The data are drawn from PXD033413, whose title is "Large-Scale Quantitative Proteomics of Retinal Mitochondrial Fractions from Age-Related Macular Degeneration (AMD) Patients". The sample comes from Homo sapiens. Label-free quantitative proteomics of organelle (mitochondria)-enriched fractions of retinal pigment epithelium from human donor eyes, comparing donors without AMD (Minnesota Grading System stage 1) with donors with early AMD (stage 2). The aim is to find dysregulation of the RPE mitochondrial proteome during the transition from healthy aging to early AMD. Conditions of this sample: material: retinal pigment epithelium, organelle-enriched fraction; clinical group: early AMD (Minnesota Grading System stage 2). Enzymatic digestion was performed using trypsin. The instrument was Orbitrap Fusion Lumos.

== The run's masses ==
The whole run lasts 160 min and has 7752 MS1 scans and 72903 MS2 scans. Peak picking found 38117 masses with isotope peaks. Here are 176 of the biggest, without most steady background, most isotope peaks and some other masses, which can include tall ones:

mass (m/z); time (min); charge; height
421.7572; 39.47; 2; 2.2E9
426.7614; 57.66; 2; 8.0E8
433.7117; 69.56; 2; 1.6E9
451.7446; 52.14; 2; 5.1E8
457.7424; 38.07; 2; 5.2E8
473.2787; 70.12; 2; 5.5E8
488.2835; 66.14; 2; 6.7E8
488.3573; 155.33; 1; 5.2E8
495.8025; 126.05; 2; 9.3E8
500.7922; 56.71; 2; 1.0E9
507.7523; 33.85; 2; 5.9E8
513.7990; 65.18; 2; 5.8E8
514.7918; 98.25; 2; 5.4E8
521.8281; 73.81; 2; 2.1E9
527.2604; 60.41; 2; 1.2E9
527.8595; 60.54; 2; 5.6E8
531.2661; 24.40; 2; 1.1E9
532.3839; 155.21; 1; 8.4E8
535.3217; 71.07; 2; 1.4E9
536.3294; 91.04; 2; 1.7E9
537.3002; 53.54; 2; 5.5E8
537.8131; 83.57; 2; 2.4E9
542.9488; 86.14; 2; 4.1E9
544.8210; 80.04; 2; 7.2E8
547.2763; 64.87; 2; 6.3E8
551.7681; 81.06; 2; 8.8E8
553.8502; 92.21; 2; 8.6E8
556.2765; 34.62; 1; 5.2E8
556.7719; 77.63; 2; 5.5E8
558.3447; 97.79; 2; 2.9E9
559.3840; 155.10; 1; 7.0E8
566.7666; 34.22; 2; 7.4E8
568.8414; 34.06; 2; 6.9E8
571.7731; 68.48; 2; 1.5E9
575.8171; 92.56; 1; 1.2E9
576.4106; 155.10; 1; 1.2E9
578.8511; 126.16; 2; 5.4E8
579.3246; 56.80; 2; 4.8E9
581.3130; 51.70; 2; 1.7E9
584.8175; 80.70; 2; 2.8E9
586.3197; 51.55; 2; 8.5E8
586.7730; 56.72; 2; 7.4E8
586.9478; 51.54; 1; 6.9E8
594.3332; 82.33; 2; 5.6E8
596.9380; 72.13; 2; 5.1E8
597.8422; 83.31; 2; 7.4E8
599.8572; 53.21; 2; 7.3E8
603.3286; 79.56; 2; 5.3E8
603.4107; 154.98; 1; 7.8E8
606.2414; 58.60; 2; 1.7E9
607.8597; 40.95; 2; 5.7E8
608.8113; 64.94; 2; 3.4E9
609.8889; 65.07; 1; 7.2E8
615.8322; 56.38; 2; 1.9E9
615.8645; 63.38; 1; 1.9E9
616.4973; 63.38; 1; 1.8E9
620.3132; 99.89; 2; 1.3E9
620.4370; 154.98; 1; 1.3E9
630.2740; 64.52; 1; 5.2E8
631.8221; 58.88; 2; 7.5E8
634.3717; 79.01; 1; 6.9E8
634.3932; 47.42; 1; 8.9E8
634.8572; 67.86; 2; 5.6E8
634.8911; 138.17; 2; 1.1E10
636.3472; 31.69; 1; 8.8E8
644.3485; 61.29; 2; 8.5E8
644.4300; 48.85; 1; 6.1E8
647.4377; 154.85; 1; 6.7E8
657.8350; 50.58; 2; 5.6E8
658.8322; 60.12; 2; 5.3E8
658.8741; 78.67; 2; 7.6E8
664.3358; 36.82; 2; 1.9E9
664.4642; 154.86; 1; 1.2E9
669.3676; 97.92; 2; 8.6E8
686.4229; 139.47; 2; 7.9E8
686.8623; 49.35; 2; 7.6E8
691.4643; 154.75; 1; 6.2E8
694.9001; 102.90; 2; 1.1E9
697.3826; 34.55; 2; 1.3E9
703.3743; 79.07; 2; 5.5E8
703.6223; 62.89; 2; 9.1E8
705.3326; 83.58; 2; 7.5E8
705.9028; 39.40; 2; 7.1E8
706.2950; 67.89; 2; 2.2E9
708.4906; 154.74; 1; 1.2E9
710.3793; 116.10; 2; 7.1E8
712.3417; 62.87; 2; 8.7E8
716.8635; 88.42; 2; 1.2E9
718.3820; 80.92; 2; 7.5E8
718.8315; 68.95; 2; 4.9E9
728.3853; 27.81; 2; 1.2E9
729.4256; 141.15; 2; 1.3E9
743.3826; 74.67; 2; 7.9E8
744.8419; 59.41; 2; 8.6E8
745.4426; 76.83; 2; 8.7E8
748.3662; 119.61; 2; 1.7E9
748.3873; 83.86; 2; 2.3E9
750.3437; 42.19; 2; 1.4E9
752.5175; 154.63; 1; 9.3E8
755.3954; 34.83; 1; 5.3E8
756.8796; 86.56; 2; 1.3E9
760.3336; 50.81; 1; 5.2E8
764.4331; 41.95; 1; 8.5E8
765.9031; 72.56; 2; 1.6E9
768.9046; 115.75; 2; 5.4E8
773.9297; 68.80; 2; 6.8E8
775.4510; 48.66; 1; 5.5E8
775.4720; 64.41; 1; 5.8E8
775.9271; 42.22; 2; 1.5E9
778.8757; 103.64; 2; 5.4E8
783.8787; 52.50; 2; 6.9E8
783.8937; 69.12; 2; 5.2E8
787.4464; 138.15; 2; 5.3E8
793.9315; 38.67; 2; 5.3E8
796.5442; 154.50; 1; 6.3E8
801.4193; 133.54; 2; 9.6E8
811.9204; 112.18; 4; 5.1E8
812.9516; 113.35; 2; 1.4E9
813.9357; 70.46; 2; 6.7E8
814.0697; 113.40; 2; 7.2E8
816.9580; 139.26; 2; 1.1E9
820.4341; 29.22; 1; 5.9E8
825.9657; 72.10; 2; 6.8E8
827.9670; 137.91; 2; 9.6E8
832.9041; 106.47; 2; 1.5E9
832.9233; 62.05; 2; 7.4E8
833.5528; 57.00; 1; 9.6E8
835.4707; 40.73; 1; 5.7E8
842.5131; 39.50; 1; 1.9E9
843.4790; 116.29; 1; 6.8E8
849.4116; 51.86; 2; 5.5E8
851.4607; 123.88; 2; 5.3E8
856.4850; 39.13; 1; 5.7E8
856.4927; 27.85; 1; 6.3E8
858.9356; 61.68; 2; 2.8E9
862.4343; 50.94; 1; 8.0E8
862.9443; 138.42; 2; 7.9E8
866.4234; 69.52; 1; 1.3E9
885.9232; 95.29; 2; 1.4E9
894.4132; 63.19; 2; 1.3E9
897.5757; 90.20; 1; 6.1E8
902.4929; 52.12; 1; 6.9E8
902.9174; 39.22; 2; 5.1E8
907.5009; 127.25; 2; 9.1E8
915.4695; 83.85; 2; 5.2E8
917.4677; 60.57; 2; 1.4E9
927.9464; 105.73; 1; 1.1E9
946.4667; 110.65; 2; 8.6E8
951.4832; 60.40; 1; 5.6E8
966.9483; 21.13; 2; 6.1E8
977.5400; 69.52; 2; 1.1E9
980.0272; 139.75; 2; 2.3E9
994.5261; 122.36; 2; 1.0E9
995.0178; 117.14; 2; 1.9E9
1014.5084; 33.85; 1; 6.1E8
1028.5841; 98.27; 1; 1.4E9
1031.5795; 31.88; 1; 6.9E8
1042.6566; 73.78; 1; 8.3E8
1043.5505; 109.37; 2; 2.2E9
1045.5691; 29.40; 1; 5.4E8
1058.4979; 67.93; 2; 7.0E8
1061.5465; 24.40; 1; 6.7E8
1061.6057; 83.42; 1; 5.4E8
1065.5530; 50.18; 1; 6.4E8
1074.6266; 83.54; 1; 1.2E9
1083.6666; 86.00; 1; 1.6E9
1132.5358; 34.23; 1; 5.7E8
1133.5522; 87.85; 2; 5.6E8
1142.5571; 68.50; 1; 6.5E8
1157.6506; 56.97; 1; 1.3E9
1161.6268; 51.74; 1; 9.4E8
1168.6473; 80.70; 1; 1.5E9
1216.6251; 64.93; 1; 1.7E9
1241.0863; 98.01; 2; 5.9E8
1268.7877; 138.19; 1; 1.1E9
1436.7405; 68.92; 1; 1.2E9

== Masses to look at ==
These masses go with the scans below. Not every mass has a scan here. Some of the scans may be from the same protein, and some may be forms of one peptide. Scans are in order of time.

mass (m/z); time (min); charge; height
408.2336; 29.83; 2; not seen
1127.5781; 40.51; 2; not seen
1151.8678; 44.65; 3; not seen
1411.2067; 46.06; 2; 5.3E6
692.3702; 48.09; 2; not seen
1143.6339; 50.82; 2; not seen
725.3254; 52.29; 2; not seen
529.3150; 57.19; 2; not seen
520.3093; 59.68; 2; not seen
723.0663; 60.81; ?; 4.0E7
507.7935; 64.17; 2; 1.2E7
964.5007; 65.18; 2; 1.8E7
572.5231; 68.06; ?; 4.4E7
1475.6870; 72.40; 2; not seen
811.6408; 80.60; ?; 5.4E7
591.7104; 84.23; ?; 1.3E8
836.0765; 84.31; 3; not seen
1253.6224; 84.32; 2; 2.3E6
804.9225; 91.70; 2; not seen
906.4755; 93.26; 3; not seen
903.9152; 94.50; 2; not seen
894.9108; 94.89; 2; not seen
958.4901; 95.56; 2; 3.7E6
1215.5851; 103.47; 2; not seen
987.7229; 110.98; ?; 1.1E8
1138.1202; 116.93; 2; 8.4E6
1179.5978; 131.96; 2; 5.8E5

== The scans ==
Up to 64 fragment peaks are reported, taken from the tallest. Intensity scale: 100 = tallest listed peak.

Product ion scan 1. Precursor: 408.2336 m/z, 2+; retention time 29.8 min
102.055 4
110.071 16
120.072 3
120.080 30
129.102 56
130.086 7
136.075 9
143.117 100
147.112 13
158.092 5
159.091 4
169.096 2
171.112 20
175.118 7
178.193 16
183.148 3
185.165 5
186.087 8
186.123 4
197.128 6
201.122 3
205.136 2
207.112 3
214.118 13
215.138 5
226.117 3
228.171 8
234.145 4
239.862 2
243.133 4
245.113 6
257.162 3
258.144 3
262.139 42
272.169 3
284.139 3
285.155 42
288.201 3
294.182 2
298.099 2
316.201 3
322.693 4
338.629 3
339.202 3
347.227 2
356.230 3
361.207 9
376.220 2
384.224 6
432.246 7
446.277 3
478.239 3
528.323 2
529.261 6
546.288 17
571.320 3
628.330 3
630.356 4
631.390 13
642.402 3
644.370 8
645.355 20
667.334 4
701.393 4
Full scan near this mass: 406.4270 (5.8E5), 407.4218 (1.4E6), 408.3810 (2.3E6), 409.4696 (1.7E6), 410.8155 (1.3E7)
Proposed peptides:
- KGAVPTDK 75%
Protein: tRNA methyltransferase 10 homolog A (TRMT10A, Q8TBZ6), if the peptide is right
Peak assignments: [(129.102, "y1-H2O"), (130.086, "y1-NH3"), (147.112, "y1"), (169.096, "b2-NH3"), (186.123, "b2"), (245.113, "y2-NH3"), (257.162, "b3"), (262.139, "y2"), (339.202, "b4-NH3"), (356.230, "b4"), (630.356, "y6")]

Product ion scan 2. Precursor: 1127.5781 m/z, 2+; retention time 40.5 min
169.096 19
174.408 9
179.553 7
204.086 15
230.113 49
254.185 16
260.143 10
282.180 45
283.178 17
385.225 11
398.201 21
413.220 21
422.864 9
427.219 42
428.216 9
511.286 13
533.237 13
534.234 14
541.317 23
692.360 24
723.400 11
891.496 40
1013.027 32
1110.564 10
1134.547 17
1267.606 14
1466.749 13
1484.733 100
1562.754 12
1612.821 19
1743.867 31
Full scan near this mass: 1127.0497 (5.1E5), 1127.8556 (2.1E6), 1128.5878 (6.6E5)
Proposed peptides:
- TQPAIMKPTEEHPAYTQIAK 90%
Protein: Secretory carrier-associated membrane protein 1 (SCAMP1, O15126)
Peak assignments: [(169.096, "int PA"), (230.113, "b2"), (260.143, "int MK"), (282.180, "int PAI"), (398.201, "b4"), (413.220, "int PAIM"), (511.286, "b5"), (541.317, "int PAIMK"), (723.400, "y6"), (891.496, "y8"), (1013.027, "y18++"), (1484.733, "y13"), (1612.821, "y14"), (1743.867, "y15")]

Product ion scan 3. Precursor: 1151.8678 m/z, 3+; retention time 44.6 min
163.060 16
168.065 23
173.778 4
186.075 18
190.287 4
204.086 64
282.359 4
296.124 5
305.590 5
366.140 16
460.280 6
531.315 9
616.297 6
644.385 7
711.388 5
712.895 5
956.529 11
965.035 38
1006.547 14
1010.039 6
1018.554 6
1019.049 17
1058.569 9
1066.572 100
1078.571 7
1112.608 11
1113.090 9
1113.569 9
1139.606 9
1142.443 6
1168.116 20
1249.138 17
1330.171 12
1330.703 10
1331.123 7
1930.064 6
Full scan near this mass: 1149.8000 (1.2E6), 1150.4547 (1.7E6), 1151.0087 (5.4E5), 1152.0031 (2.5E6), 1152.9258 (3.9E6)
Proposed peptides: unidentified

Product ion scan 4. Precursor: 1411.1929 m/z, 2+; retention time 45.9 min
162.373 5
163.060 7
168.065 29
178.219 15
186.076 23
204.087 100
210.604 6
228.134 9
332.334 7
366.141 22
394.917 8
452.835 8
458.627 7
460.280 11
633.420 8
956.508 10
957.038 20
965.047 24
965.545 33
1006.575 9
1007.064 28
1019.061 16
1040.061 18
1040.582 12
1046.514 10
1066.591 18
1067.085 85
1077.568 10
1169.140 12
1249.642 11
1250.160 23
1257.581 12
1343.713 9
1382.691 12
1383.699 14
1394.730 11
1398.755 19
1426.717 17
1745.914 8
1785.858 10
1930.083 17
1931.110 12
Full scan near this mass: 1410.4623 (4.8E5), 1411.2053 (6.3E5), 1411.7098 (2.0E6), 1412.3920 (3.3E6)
Proposed peptides: no peptide assigned

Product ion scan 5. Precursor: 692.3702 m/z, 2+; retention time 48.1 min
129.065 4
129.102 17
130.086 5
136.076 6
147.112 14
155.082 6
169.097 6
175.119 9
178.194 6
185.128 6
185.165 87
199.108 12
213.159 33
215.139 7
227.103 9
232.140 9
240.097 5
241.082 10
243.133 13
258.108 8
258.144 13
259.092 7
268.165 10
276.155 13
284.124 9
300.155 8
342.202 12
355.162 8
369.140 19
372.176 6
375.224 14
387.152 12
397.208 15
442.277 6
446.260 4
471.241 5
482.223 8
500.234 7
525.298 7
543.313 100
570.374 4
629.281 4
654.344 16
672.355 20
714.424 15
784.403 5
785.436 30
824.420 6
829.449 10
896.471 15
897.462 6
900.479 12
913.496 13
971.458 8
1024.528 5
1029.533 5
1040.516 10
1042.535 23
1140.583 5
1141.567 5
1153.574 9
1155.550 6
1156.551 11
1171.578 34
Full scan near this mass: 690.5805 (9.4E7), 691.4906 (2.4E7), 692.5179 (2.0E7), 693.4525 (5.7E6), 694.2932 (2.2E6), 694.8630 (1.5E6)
Proposed peptides:
- VIEEQLEPAVEK 99%
Protein: Leucine-rich PPR motif-containing protein, mitochondrial (LRPPRC, P42704)
Peak assignments: [(129.102, "y1-H2O"), (130.086, "y1-NH3"), (147.112, "y1"), (169.097, "int PA"), (185.165, "a2"), (199.108, "int EP-CO"), (213.159, "b2"), (215.139, "int IE-CO"), (227.103, "int EP"), (240.097, "int EQ-H2O"), (241.082, "int EE-H2O"), (243.133, "int IE"), (258.108, "int EQ"), (258.144, "y2-H2O"), (259.092, "int EE"), (268.165, "int PAV"), (276.155, "y2"), (300.155, "int AVE"), (342.202, "b3"), (369.140, "int EEQ-H2O"), (372.176, "int IEE"), (375.224, "y3"), (387.152, "int EEQ"), (397.208, "int EPAV"), (446.260, "y4"), (471.241, "b4"), (500.234, "int IEEQ"), (525.298, "y5-H2O"), (543.313, "y5"), (654.344, "y6-H2O"), (672.355, "y6"), (785.436, "y7"), (896.471, "y8-NH3"), (913.496, "y8"), (1024.528, "y9-H2O"), (1042.535, "y9"), (1153.574, "y10-H2O"), (1171.578, "y10")]

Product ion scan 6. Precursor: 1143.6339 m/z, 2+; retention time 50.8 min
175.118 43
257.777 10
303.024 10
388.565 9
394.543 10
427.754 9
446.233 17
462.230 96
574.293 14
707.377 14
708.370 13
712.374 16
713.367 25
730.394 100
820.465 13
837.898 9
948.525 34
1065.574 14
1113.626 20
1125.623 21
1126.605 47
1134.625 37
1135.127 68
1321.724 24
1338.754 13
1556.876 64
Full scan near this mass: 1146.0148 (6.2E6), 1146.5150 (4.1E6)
Proposed peptides:
- KLAAGHELQPLAIVDQRPSSR 90%
Protein: Gap junction alpha-1 protein (GJA1, P17302)
Peak assignments: [(175.118, "y1"), (446.233, "y4"), (707.377, "b7"), (712.374, "y6-H2O"), (713.367, "y6-NH3"), (730.394, "y6"), (820.465, "b8"), (948.525, "b9"), (1134.625, "parent-H2O++"), (1135.127, "parent-NH3++"), (1321.724, "y12-NH3"), (1338.754, "y12"), (1556.876, "b15")]

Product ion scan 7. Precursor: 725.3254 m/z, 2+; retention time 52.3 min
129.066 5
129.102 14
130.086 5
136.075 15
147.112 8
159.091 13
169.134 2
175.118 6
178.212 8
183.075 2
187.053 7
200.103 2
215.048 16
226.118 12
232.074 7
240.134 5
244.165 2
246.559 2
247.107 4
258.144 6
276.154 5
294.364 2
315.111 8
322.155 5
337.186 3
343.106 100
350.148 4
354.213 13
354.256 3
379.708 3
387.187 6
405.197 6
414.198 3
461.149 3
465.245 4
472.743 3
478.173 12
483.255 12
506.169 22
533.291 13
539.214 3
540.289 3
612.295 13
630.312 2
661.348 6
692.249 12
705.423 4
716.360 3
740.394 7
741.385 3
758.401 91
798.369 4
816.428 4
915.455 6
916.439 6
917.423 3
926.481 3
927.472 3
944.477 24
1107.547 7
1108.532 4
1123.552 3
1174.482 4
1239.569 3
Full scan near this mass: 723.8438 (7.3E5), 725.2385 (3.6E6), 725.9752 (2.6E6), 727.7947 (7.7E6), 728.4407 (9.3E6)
Proposed peptides:
- C[Pyro-carbamidomethyl]AQYWPQKEEK 75%
Protein: Tyrosine-protein phosphatase non-receptor type 1 (PTPN1, P18031), if the peptide is right
Peak assignments: [(129.102, "y1-H2O"), (130.086, "y1-NH3"), (136.075, "imm. Y"), (147.112, "y1"), (159.091, "imm. W"), (187.053, "a2"), (200.103, "int AQ"), (215.048, "b2"), (226.118, "int PQ"), (258.144, "y2-H2O"), (276.154, "y2"), (315.111, "a3"), (322.155, "int YW-CO"), (343.106, "b3"), (350.148, "int YW"), (354.213, "int PQK"), (379.708, "y6++"), (387.187, "y3-H2O"), (405.197, "y3"), (472.743, "y7++"), (478.173, "a4"), (483.255, "int PQKE"), (506.169, "b4"), (533.291, "y4"), (540.289, "int WPQK"), (612.295, "int PQKEE"), (661.348, "y5"), (692.249, "b5"), (740.394, "y6-H2O"), (741.385, "y6-NH3"), (758.401, "y6"), (926.481, "y7-H2O"), (944.477, "y7"), (1107.547, "y8"), (1174.482, "b9")]

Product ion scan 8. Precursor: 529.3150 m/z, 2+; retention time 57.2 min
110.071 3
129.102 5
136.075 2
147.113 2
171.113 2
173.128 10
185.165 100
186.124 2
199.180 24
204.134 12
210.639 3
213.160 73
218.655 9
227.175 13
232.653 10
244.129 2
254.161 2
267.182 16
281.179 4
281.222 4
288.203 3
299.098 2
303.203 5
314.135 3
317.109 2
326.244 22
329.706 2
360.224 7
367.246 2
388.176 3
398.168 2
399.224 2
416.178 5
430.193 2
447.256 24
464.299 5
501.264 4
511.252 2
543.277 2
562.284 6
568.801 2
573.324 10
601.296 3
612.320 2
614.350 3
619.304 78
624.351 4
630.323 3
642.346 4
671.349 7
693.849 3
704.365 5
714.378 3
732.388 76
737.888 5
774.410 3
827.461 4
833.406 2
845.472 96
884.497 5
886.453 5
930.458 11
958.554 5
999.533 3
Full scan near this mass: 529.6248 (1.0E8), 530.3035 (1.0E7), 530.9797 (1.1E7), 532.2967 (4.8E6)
Proposed peptides:
- VIILGDSGVGK 99%
Protein: Ras-related protein Rab-7a (RAB7A, P51149)
Peak assignments: [(129.102, "y1-H2O"), (147.113, "y1"), (171.113, "int LG"), (185.165, "a2"), (186.124, "y2-H2O"), (199.180, "int II-CO"), (204.134, "y2"), (213.160, "b2"), (227.175, "int II"), (244.129, "int SGV"), (303.203, "y3"), (317.109, "int GDSG"), (326.244, "b3"), (360.224, "y4"), (399.224, "int ILGD"), (447.256, "y5"), (562.284, "y6"), (601.296, "y7-H2O"), (619.304, "y7"), (714.378, "y8-H2O"), (732.388, "y8"), (827.461, "y9-H2O"), (845.472, "y9"), (958.554, "y10")]

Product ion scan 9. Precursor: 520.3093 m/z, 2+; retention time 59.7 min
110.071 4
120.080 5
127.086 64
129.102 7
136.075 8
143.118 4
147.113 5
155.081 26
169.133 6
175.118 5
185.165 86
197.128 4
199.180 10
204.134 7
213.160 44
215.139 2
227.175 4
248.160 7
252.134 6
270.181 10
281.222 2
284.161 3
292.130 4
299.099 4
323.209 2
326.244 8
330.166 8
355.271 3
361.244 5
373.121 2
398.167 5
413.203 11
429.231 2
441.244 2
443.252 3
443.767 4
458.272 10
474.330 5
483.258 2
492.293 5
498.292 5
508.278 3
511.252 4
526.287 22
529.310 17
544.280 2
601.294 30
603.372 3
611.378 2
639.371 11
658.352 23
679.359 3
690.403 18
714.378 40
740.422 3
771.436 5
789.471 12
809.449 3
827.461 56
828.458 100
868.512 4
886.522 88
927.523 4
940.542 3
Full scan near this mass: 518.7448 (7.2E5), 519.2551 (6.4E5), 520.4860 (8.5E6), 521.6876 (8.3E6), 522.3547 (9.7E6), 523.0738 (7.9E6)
Proposed peptides:
- VIILGD[Dehydrated]SGVGK 45%
- VIILGDS[Dehydrated]GVGK 40%
Protein: Ras-related protein Rab-7a (RAB7A, P51149)
Peak assignments for the first candidate: [(129.102, "y1-H2O"), (147.113, "y1"), (185.165, "a2"), (204.134, "y2"), (213.160, "b2"), (299.099, "int GD[Dehydrated]SG"), (326.244, "b3"), (601.294, "y7"), (714.378, "y8"), (809.449, "y9-H2O"), (827.461, "y9"), (940.542, "y10")]

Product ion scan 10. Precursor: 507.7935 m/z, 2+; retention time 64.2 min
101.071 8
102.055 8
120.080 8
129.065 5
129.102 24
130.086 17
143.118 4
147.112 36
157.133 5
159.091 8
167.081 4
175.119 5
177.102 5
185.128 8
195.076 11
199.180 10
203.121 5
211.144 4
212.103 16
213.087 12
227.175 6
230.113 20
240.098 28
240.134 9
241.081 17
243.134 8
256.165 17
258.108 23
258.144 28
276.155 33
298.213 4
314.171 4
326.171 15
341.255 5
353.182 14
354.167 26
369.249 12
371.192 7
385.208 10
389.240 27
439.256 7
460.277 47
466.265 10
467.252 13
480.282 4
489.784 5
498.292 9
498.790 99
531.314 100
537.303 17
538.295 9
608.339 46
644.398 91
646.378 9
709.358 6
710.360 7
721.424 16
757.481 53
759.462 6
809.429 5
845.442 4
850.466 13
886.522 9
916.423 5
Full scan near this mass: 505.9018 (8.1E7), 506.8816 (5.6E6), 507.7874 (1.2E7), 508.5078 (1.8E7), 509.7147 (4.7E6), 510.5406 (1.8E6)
Proposed peptides:
- QEILAALEK 99%
Protein: Prosaposin (PSAP, P07602)
Peak assignments: [(101.071, "a1"), (102.055, "imm. E"), (129.102, "y1-H2O"), (130.086, "y1-NH3"), (147.112, "y1"), (157.133, "int LA-CO"), (185.128, "int LA"), (199.180, "int IL-CO"), (227.175, "int IL"), (230.113, "a2"), (240.098, "b2-H2O"), (241.081, "b2-NH3"), (243.134, "int EI"), (256.165, "int LAA"), (258.108, "b2"), (258.144, "y2-H2O"), (276.155, "y2"), (298.213, "int ILA"), (314.171, "int ALE"), (353.182, "b3-H2O"), (354.167, "b3-NH3"), (369.249, "int ILAA"), (371.192, "b3"), (385.208, "int AALE"), (389.240, "y3"), (460.277, "y4"), (466.265, "b4-H2O"), (467.252, "b4-NH3"), (498.790, "parent-H2O++"), (531.314, "y5"), (537.303, "b5-H2O"), (608.339, "b6-H2O"), (644.398, "y6"), (721.424, "b7-H2O"), (757.481, "y7"), (850.466, "b8-H2O"), (886.522, "y8")]

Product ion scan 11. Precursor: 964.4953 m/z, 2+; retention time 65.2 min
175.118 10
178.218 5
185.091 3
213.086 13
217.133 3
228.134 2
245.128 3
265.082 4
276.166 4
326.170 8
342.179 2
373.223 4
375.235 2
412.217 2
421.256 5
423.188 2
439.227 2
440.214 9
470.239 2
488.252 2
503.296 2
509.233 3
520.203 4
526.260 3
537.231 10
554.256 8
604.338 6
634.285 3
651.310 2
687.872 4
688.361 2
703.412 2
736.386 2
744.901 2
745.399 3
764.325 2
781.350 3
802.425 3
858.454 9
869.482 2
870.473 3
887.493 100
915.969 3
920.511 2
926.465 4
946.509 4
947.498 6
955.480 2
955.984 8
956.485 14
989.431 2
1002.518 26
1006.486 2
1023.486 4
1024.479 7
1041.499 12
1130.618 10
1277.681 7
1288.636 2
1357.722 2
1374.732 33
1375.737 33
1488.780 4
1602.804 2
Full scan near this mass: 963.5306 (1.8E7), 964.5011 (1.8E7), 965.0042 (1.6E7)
Proposed peptides:
- PDLNNPFKDPSVTQVTR 99%
Protein: Secretory carrier-associated membrane protein 1 (SCAMP1, O15126)
Peak assignments: [(175.118, "y1"), (185.091, "a2"), (213.086, "b2"), (217.133, "int PF-CO"), (228.134, "int LN"), (245.128, "int PF"), (276.166, "y2"), (326.170, "b3"), (342.179, "int LNN"), (373.223, "int PFK"), (375.235, "y3"), (412.217, "a4"), (423.188, "b4-NH3"), (439.227, "int LNNP"), (440.214, "b4"), (488.252, "int PFKD"), (503.296, "y4"), (526.260, "a5"), (537.231, "b5-NH3"), (554.256, "b5"), (604.338, "y5"), (634.285, "b6-NH3"), (651.310, "b6"), (687.872, "y12++"), (703.412, "y6"), (736.386, "y13-NH3++"), (744.901, "y13++"), (745.399, "y13++ iso1"), (781.350, "b7-NH3"), (858.454, "y15++"), (869.482, "y8-H2O"), (870.473, "y8-NH3"), (887.493, "y8"), (915.969, "y16++"), (926.465, "b8"), (955.480, "parent-H2O++"), (955.984, "parent-NH3++"), (956.485, "parent-NH3++ iso1"), (1002.518, "y9"), (1023.486, "b9-H2O"), (1024.479, "b9-NH3"), (1041.499, "b9"), (1130.618, "y10"), (1277.681, "y11"), (1357.722, "y12-NH3"), (1374.732, "y12"), (1375.737, "y12 iso1"), (1488.780, "y13"), (1602.804, "y14")]

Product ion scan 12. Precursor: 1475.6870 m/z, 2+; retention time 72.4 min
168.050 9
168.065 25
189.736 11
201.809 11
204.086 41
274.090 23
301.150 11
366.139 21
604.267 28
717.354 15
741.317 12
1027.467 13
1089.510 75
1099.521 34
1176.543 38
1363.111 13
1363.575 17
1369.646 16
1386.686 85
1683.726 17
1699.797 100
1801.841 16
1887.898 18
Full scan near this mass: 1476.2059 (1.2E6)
Proposed peptides:
- NSVDTATSSSLSTPSEPLSPTSSLGEERN 90%
Protein: Glycogen [starch] synthase, muscle (GYS1, P13807)
Peak assignments: [(301.150, "b3"), (604.267, "y5"), (717.354, "y6"), (1089.510, "y10"), (1176.543, "y11"), (1369.646, "y13-NH3"), (1386.686, "y13"), (1699.797, "y16"), (1887.898, "y18")]

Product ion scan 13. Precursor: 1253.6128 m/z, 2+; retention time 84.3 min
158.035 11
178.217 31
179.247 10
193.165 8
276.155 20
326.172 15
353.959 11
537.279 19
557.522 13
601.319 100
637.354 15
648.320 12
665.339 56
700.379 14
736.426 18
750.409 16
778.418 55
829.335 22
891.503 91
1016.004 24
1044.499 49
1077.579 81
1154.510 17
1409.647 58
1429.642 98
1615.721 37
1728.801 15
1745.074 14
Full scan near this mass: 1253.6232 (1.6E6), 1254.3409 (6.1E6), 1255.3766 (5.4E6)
Proposed peptides:
- TGLQHQIIWPC[Carbamidomethyl]QPSC[Carbamidomethyl]VPLDEK 90%
Protein: Arylsulfatase B (ARSB, P15848)
Peak assignments: [(276.155, "y2"), (326.172, "int PLD"), (537.279, "b5"), (601.319, "y5"), (665.339, "b6"), (700.379, "y6"), (778.418, "b7"), (891.503, "b8"), (1044.499, "y9"), (1077.579, "b9"), (1429.642, "y12"), (1615.721, "y13"), (1728.801, "y14")]

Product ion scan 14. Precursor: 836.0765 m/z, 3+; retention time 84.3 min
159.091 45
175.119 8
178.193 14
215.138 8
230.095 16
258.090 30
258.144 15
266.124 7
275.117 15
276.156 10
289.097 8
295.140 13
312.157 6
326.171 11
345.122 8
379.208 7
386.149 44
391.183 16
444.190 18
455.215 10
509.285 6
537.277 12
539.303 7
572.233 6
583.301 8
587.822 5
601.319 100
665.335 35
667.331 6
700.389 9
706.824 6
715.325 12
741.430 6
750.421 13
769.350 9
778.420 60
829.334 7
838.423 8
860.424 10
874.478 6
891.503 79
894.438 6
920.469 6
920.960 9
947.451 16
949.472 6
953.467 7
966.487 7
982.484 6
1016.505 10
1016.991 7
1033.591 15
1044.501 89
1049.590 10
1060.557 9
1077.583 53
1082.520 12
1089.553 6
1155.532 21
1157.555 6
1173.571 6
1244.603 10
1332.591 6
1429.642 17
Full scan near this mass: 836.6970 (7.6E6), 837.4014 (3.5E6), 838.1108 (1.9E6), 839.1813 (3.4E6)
The same neutral mass as scan 13, in a different charge state and at about the same time. Recurring here: that scan's b7, b8, b9, y2, y5, y6, y9 and y12.
Proposed peptides:
- TGLQHQIIWPC[Carbamidomethyl]QPSC[Carbamidomethyl]VPLDEK 99%
Protein: Arylsulfatase B (ARSB, P15848)
Peak assignments: [(159.091, "imm. W"), (230.095, "int PC[Carbamidomethyl]-CO"), (258.090, "int PC[Carbamidomethyl]"), (258.144, "y2-H2O"), (266.124, "int QH"), (276.156, "y2"), (289.097, "int C[Carbamidomethyl]Q"), (326.171, "int PLD"), (345.122, "int PSC[Carbamidomethyl]"), (379.208, "int LQH"), (386.149, "int PC[Carbamidomethyl]Q"), (391.183, "y3"), (444.190, "int PSC[Carbamidomethyl]V"), (455.215, "int PLDE"), (509.285, "a5"), (537.277, "b5"), (587.822, "b10++"), (601.319, "y5"), (665.335, "b6"), (700.389, "y6"), (715.325, "y12++"), (750.421, "a7"), (778.420, "b7"), (860.424, "y7"), (874.478, "b8-NH3"), (891.503, "b8"), (947.451, "y8"), (953.467, "b16++"), (1044.501, "y9"), (1049.590, "a9"), (1060.557, "b9-NH3"), (1077.583, "b9"), (1155.532, "y10-NH3"), (1332.591, "y11"), (1429.642, "y12")]

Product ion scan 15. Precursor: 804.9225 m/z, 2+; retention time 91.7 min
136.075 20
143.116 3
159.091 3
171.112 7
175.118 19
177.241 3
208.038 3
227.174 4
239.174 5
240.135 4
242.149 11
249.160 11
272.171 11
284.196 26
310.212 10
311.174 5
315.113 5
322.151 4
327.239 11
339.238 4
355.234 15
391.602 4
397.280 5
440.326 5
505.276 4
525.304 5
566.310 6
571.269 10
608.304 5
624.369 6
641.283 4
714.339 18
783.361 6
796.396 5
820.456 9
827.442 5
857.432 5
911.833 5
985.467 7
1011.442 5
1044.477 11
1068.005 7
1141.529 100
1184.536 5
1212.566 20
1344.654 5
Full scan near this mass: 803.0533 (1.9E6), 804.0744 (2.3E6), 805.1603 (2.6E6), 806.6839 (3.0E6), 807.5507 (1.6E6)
Proposed peptides:
- GLLLAPGC[Carbamidomethyl]LPSEEPR 99%
Protein: Transmembrane and coiled-coil domain-containing protein 4 (TMCO4, Q5TGY1)
Peak assignments: [(143.116, "a2"), (171.112, "b2"), (175.118, "y1"), (227.174, "int LL"), (272.171, "y2"), (284.196, "b3"), (315.113, "int PGC[Carbamidomethyl]"), (397.280, "b4"), (571.269, "y10++"), (714.339, "y6"), (1044.477, "y9"), (1141.529, "y10"), (1212.566, "y11")]

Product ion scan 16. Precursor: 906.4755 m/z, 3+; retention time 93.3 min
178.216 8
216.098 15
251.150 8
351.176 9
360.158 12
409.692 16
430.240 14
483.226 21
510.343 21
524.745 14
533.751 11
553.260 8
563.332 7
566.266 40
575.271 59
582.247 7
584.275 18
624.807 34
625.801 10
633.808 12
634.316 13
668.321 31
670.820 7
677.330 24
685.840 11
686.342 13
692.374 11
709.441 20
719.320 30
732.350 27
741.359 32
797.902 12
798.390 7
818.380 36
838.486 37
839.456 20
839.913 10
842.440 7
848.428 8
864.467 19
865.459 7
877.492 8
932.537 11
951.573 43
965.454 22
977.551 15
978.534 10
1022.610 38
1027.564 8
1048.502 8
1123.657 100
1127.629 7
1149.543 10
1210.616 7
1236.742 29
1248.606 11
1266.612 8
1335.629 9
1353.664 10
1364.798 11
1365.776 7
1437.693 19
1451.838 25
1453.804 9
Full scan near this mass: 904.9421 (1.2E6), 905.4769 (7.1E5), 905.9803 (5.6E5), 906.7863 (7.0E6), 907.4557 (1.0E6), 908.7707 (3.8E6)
Proposed peptides:
- AAAHC[Carbamidomethyl]AHVFTTVSQITAIEAQHLLK 99%
Protein: Glycogen [starch] synthase, muscle (GYS1, P13807)
Peak assignments: [(216.098, "int SQ"), (351.176, "b4"), (360.158, "b7++"), (409.692, "b8++"), (483.226, "b9++"), (510.343, "y4"), (524.745, "b10-H2O++"), (533.751, "b10++"), (575.271, "b11-H2O++"), (582.247, "b6"), (584.275, "b11++"), (624.807, "b12-H2O++"), (633.808, "b12++"), (668.321, "b13-H2O++"), (677.330, "b13++"), (709.441, "y6"), (719.320, "b7"), (732.350, "b14-H2O++"), (741.359, "b14++"), (797.902, "b15++"), (818.380, "b8"), (838.486, "y7"), (839.913, "b16-NH3++"), (848.428, "b16++"), (951.573, "y8"), (965.454, "b9"), (1022.610, "y9"), (1048.502, "b10-H2O"), (1123.657, "y10"), (1149.543, "b11-H2O"), (1236.742, "y11"), (1248.606, "b12-H2O"), (1266.612, "b12"), (1335.629, "b13-H2O"), (1353.664, "b13"), (1364.798, "y12"), (1451.838, "y13")]

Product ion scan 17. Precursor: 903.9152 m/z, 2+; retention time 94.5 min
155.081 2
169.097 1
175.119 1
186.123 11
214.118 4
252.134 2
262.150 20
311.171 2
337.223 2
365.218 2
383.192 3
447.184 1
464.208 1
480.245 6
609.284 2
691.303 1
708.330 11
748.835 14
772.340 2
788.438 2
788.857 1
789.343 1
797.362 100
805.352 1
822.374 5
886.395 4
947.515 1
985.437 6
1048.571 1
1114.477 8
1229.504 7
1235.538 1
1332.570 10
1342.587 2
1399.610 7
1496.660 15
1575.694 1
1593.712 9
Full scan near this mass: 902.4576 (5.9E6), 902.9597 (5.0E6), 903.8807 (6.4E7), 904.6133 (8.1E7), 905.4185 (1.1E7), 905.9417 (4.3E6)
Proposed peptides:
- NVPPGLDEYNPFSDSR 99%
Protein: Secretory carrier-associated membrane protein 1 (SCAMP1, O15126)
Peak assignments: [(155.081, "int PG"), (175.119, "y1"), (186.123, "a2"), (214.118, "b2"), (252.134, "int PPG"), (262.150, "y2"), (311.171, "b3"), (365.218, "int PPGL"), (383.192, "int PGLD"), (447.184, "y4-NH3"), (464.208, "y4"), (480.245, "int PPGLD"), (609.284, "int PPGLDE"), (691.303, "y6-NH3"), (708.330, "y6"), (748.835, "y13++"), (797.362, "y14++"), (805.352, "y7-NH3"), (822.374, "y7"), (985.437, "y8"), (1114.477, "y9"), (1229.504, "y10"), (1342.587, "y11"), (1399.610, "y12"), (1496.660, "y13"), (1575.694, "y14-H2O"), (1593.712, "y14")]

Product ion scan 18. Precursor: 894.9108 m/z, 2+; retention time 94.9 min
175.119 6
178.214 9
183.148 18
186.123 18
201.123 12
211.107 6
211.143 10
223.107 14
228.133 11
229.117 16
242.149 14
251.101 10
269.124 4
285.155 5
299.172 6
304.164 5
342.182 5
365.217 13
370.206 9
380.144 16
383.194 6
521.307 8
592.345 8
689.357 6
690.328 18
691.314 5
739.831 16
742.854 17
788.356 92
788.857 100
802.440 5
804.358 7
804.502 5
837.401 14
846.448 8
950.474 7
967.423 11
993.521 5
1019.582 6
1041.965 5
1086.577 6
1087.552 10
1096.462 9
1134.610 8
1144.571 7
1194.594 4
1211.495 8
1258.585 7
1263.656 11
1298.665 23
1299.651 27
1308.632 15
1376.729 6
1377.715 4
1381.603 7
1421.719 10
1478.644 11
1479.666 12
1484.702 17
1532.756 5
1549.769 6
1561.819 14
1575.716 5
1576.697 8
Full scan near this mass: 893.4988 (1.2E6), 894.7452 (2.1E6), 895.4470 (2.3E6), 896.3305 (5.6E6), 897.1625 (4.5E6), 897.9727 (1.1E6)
Compared with scan 17, the neutral mass is about 18.01 Da lighter. The peaks in common include scan 17's y1. Moved by the same mass: that scan's y6 to 690.328, y7 to 804.358, y8 to 967.423, y9 to 1096.462, y10 to 1211.495.
Proposed peptides:
- NVPPGLDEYNPFSD[Dehydrated]SR 60%
- NVPPGLDEYNPFS[Dehydrated]DSR 15%
- NVPPGLDEYNPFSDS[Dehydrated]R 15%
Protein: Secretory carrier-associated membrane protein 1 (SCAMP1, O15126)
Peak assignments for the first candidate: [(175.119, "y1"), (186.123, "a2"), (365.217, "int PPGL"), (383.194, "int PGLD"), (690.328, "y6"), (691.314, "y12++"), (739.831, "y13++"), (788.356, "y14++"), (788.857, "y14++ iso1"), (804.358, "y7"), (967.423, "y8"), (1096.462, "y9"), (1211.495, "y10"), (1381.603, "y12"), (1478.644, "y13"), (1575.716, "y14")]

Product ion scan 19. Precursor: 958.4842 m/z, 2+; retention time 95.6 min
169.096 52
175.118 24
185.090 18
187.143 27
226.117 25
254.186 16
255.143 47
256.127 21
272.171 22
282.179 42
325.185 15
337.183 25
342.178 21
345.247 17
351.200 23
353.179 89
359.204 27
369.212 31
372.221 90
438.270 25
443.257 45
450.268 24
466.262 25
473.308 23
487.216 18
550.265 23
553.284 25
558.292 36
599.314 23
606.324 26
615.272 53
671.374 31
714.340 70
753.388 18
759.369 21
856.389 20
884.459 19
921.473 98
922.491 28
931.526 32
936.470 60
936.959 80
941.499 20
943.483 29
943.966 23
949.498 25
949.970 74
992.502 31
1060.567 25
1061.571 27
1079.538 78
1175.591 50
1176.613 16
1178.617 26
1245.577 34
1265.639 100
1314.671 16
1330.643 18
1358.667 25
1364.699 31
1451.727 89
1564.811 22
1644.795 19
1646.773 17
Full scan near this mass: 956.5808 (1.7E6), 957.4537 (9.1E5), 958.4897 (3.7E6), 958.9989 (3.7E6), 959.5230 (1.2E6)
Proposed peptides:
- TLD[Dehydrated]SWRDEFLIQASPR 50%
- T[Dehydrated]LDSWRDEFLIQASPR 20%
- TLDS[Dehydrated]WRDEFLIQASPR 15%
Protein: Ras-related protein Rab-7a (RAB7A, P51149)
Peak assignments for the first candidate: [(175.118, "y1"), (187.143, "a2"), (255.143, "y2-NH3"), (256.127, "int ASP"), (272.171, "y2"), (342.178, "y3-NH3"), (359.204, "y3"), (466.262, "y8++"), (558.292, "y5"), (671.374, "y6"), (856.389, "b7"), (931.526, "y8"), (949.970, "parent-NH3++"), (1060.567, "y9"), (1061.571, "y9 iso1"), (1175.591, "y10"), (1245.577, "b10"), (1314.671, "y11-NH3"), (1358.667, "b11"), (1644.795, "b14")]

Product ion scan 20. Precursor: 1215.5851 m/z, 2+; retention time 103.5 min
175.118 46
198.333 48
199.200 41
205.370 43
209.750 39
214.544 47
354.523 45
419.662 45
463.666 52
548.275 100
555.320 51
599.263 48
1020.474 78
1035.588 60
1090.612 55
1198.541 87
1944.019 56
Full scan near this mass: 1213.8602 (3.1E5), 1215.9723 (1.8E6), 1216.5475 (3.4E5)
Proposed peptides: no reliable match

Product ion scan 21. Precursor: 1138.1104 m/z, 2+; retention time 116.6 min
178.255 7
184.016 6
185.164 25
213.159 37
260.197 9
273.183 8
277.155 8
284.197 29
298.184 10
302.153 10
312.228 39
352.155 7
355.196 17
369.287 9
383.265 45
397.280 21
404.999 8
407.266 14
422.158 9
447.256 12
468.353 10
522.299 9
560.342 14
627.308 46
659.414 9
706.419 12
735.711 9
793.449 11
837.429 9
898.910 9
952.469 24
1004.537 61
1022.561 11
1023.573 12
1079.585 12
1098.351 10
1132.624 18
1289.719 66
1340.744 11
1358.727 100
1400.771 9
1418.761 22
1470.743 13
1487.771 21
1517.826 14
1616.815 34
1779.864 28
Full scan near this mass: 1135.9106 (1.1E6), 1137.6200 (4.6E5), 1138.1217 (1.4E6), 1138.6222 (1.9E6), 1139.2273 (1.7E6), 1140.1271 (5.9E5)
Proposed peptides:
- VLVALYEEPEKPNSALDFLK 99%
Protein: c-Myc-binding protein (MYCBP, Q99417)
Peak assignments: [(185.164, "a2"), (213.159, "b2"), (260.197, "y2"), (277.155, "int LY"), (284.197, "int LVA"), (312.228, "b3"), (355.196, "int PEK"), (383.265, "b4"), (397.280, "int LVAL"), (407.266, "y3"), (422.158, "int YEE"), (522.299, "y4"), (659.414, "b6"), (706.419, "y6"), (793.449, "y7"), (1004.537, "y9"), (1079.585, "y19-H2O++"), (1132.624, "y10"), (1358.727, "y12"), (1470.743, "y13-NH3"), (1487.771, "y13"), (1616.815, "y14"), (1779.864, "y15")]
Likely co-fragmented peptide: MGLVDQLVEPLGPGLKPPEER, 2+, precursor 1137.61. Ions: b3 302.153, y5 627.308, y9 1022.561, y12 1289.719, y13 1418.761, y14 1517.826

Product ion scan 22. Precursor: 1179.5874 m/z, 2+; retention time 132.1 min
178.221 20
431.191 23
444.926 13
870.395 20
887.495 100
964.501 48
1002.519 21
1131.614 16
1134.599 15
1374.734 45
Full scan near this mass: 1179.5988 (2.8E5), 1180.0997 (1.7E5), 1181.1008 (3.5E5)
Against scan 11, this peptide measures about 430.18 Da heavier. The peaks in common include that scan's y8, y9 and y12. Moved by the same mass: scan 11's b4 to 870.395 (b8 here).
Proposed peptides:
- PFADPDLNNPFKDPSVTQVTR 90%
Protein: Secretory carrier-associated membrane protein 1 (SCAMP1, O15126)
Peak assignments: [(431.191, "b4"), (870.395, "b8"), (887.495, "y8"), (964.501, "y17++"), (1002.519, "y9"), (1374.734, "y12")]

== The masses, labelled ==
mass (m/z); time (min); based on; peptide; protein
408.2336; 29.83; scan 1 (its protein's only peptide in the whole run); KGAVPTDK (uncertain); TRMT10A, if the peptide is right (rests on one peptide)
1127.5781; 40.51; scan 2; TQPAIMKPTEEHPAYTQIAK; SCAMP1
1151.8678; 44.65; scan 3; unlabelled; -
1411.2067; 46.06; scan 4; unlabelled; -
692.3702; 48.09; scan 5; VIEEQLEPAVEK; LRPPRC
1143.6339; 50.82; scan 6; KLAAGHELQPLAIVDQRPSSR; GJA1
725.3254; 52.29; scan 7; C[Pyro-carbamidomethyl]AQYWPQKEEK (uncertain); PTPN1, if the peptide is right
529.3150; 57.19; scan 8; VIILGDSGVGK; RAB7A
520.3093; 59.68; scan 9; VIILGD[Dehydrated]SGVGK (site uncertain); RAB7A
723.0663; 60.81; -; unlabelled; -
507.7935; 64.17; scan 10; QEILAALEK; PSAP
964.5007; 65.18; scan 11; PDLNNPFKDPSVTQVTR; SCAMP1
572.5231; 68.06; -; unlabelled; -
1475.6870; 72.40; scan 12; NSVDTATSSSLSTPSEPLSPTSSLGEERN; GYS1
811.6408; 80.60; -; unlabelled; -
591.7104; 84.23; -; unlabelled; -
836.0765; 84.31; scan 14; TGLQHQIIWPC[Carbamidomethyl]QPSC[Carbamidomethyl]VPLDEK; ARSB
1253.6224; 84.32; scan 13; TGLQHQIIWPC[Carbamidomethyl]QPSC[Carbamidomethyl]VPLDEK; ARSB
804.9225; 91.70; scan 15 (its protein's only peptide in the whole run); GLLLAPGC[Carbamidomethyl]LPSEEPR; TMCO4 (rests on one peptide)
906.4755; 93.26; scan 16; AAAHC[Carbamidomethyl]AHVFTTVSQITAIEAQHLLK; GYS1
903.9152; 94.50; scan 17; NVPPGLDEYNPFSDSR; SCAMP1
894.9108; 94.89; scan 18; NVPPGLDEYNPFSD[Dehydrated]SR (site uncertain); SCAMP1
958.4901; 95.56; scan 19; TLD[Dehydrated]SWRDEFLIQASPR (site uncertain); RAB7A
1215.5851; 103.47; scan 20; unlabelled; -
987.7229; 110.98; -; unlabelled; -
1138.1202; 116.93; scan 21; VLVALYEEPEKPNSALDFLK; MYCBP
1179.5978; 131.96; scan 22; PFADPDLNNPFKDPSVTQVTR; SCAMP1

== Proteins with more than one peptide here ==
- Scans 2, 11, 17, 18 and 22: 4 peptides of Secretory carrier-associated membrane protein 1 (SCAMP1, O15126). These scans cover residues 8-44 and 59-78 of its 338 residues.
- Scans 8, 9 and 19: 2 peptides of Ras-related protein Rab-7a (RAB7A, P51149). These scans cover residues 11-21 and 98-113 of its 207 residues.
- Scans 12 and 16: 2 peptides of Glycogen [starch] synthase, muscle (GYS1, P13807). These scans cover residues 247-271 and 709-737 of its 737 residues.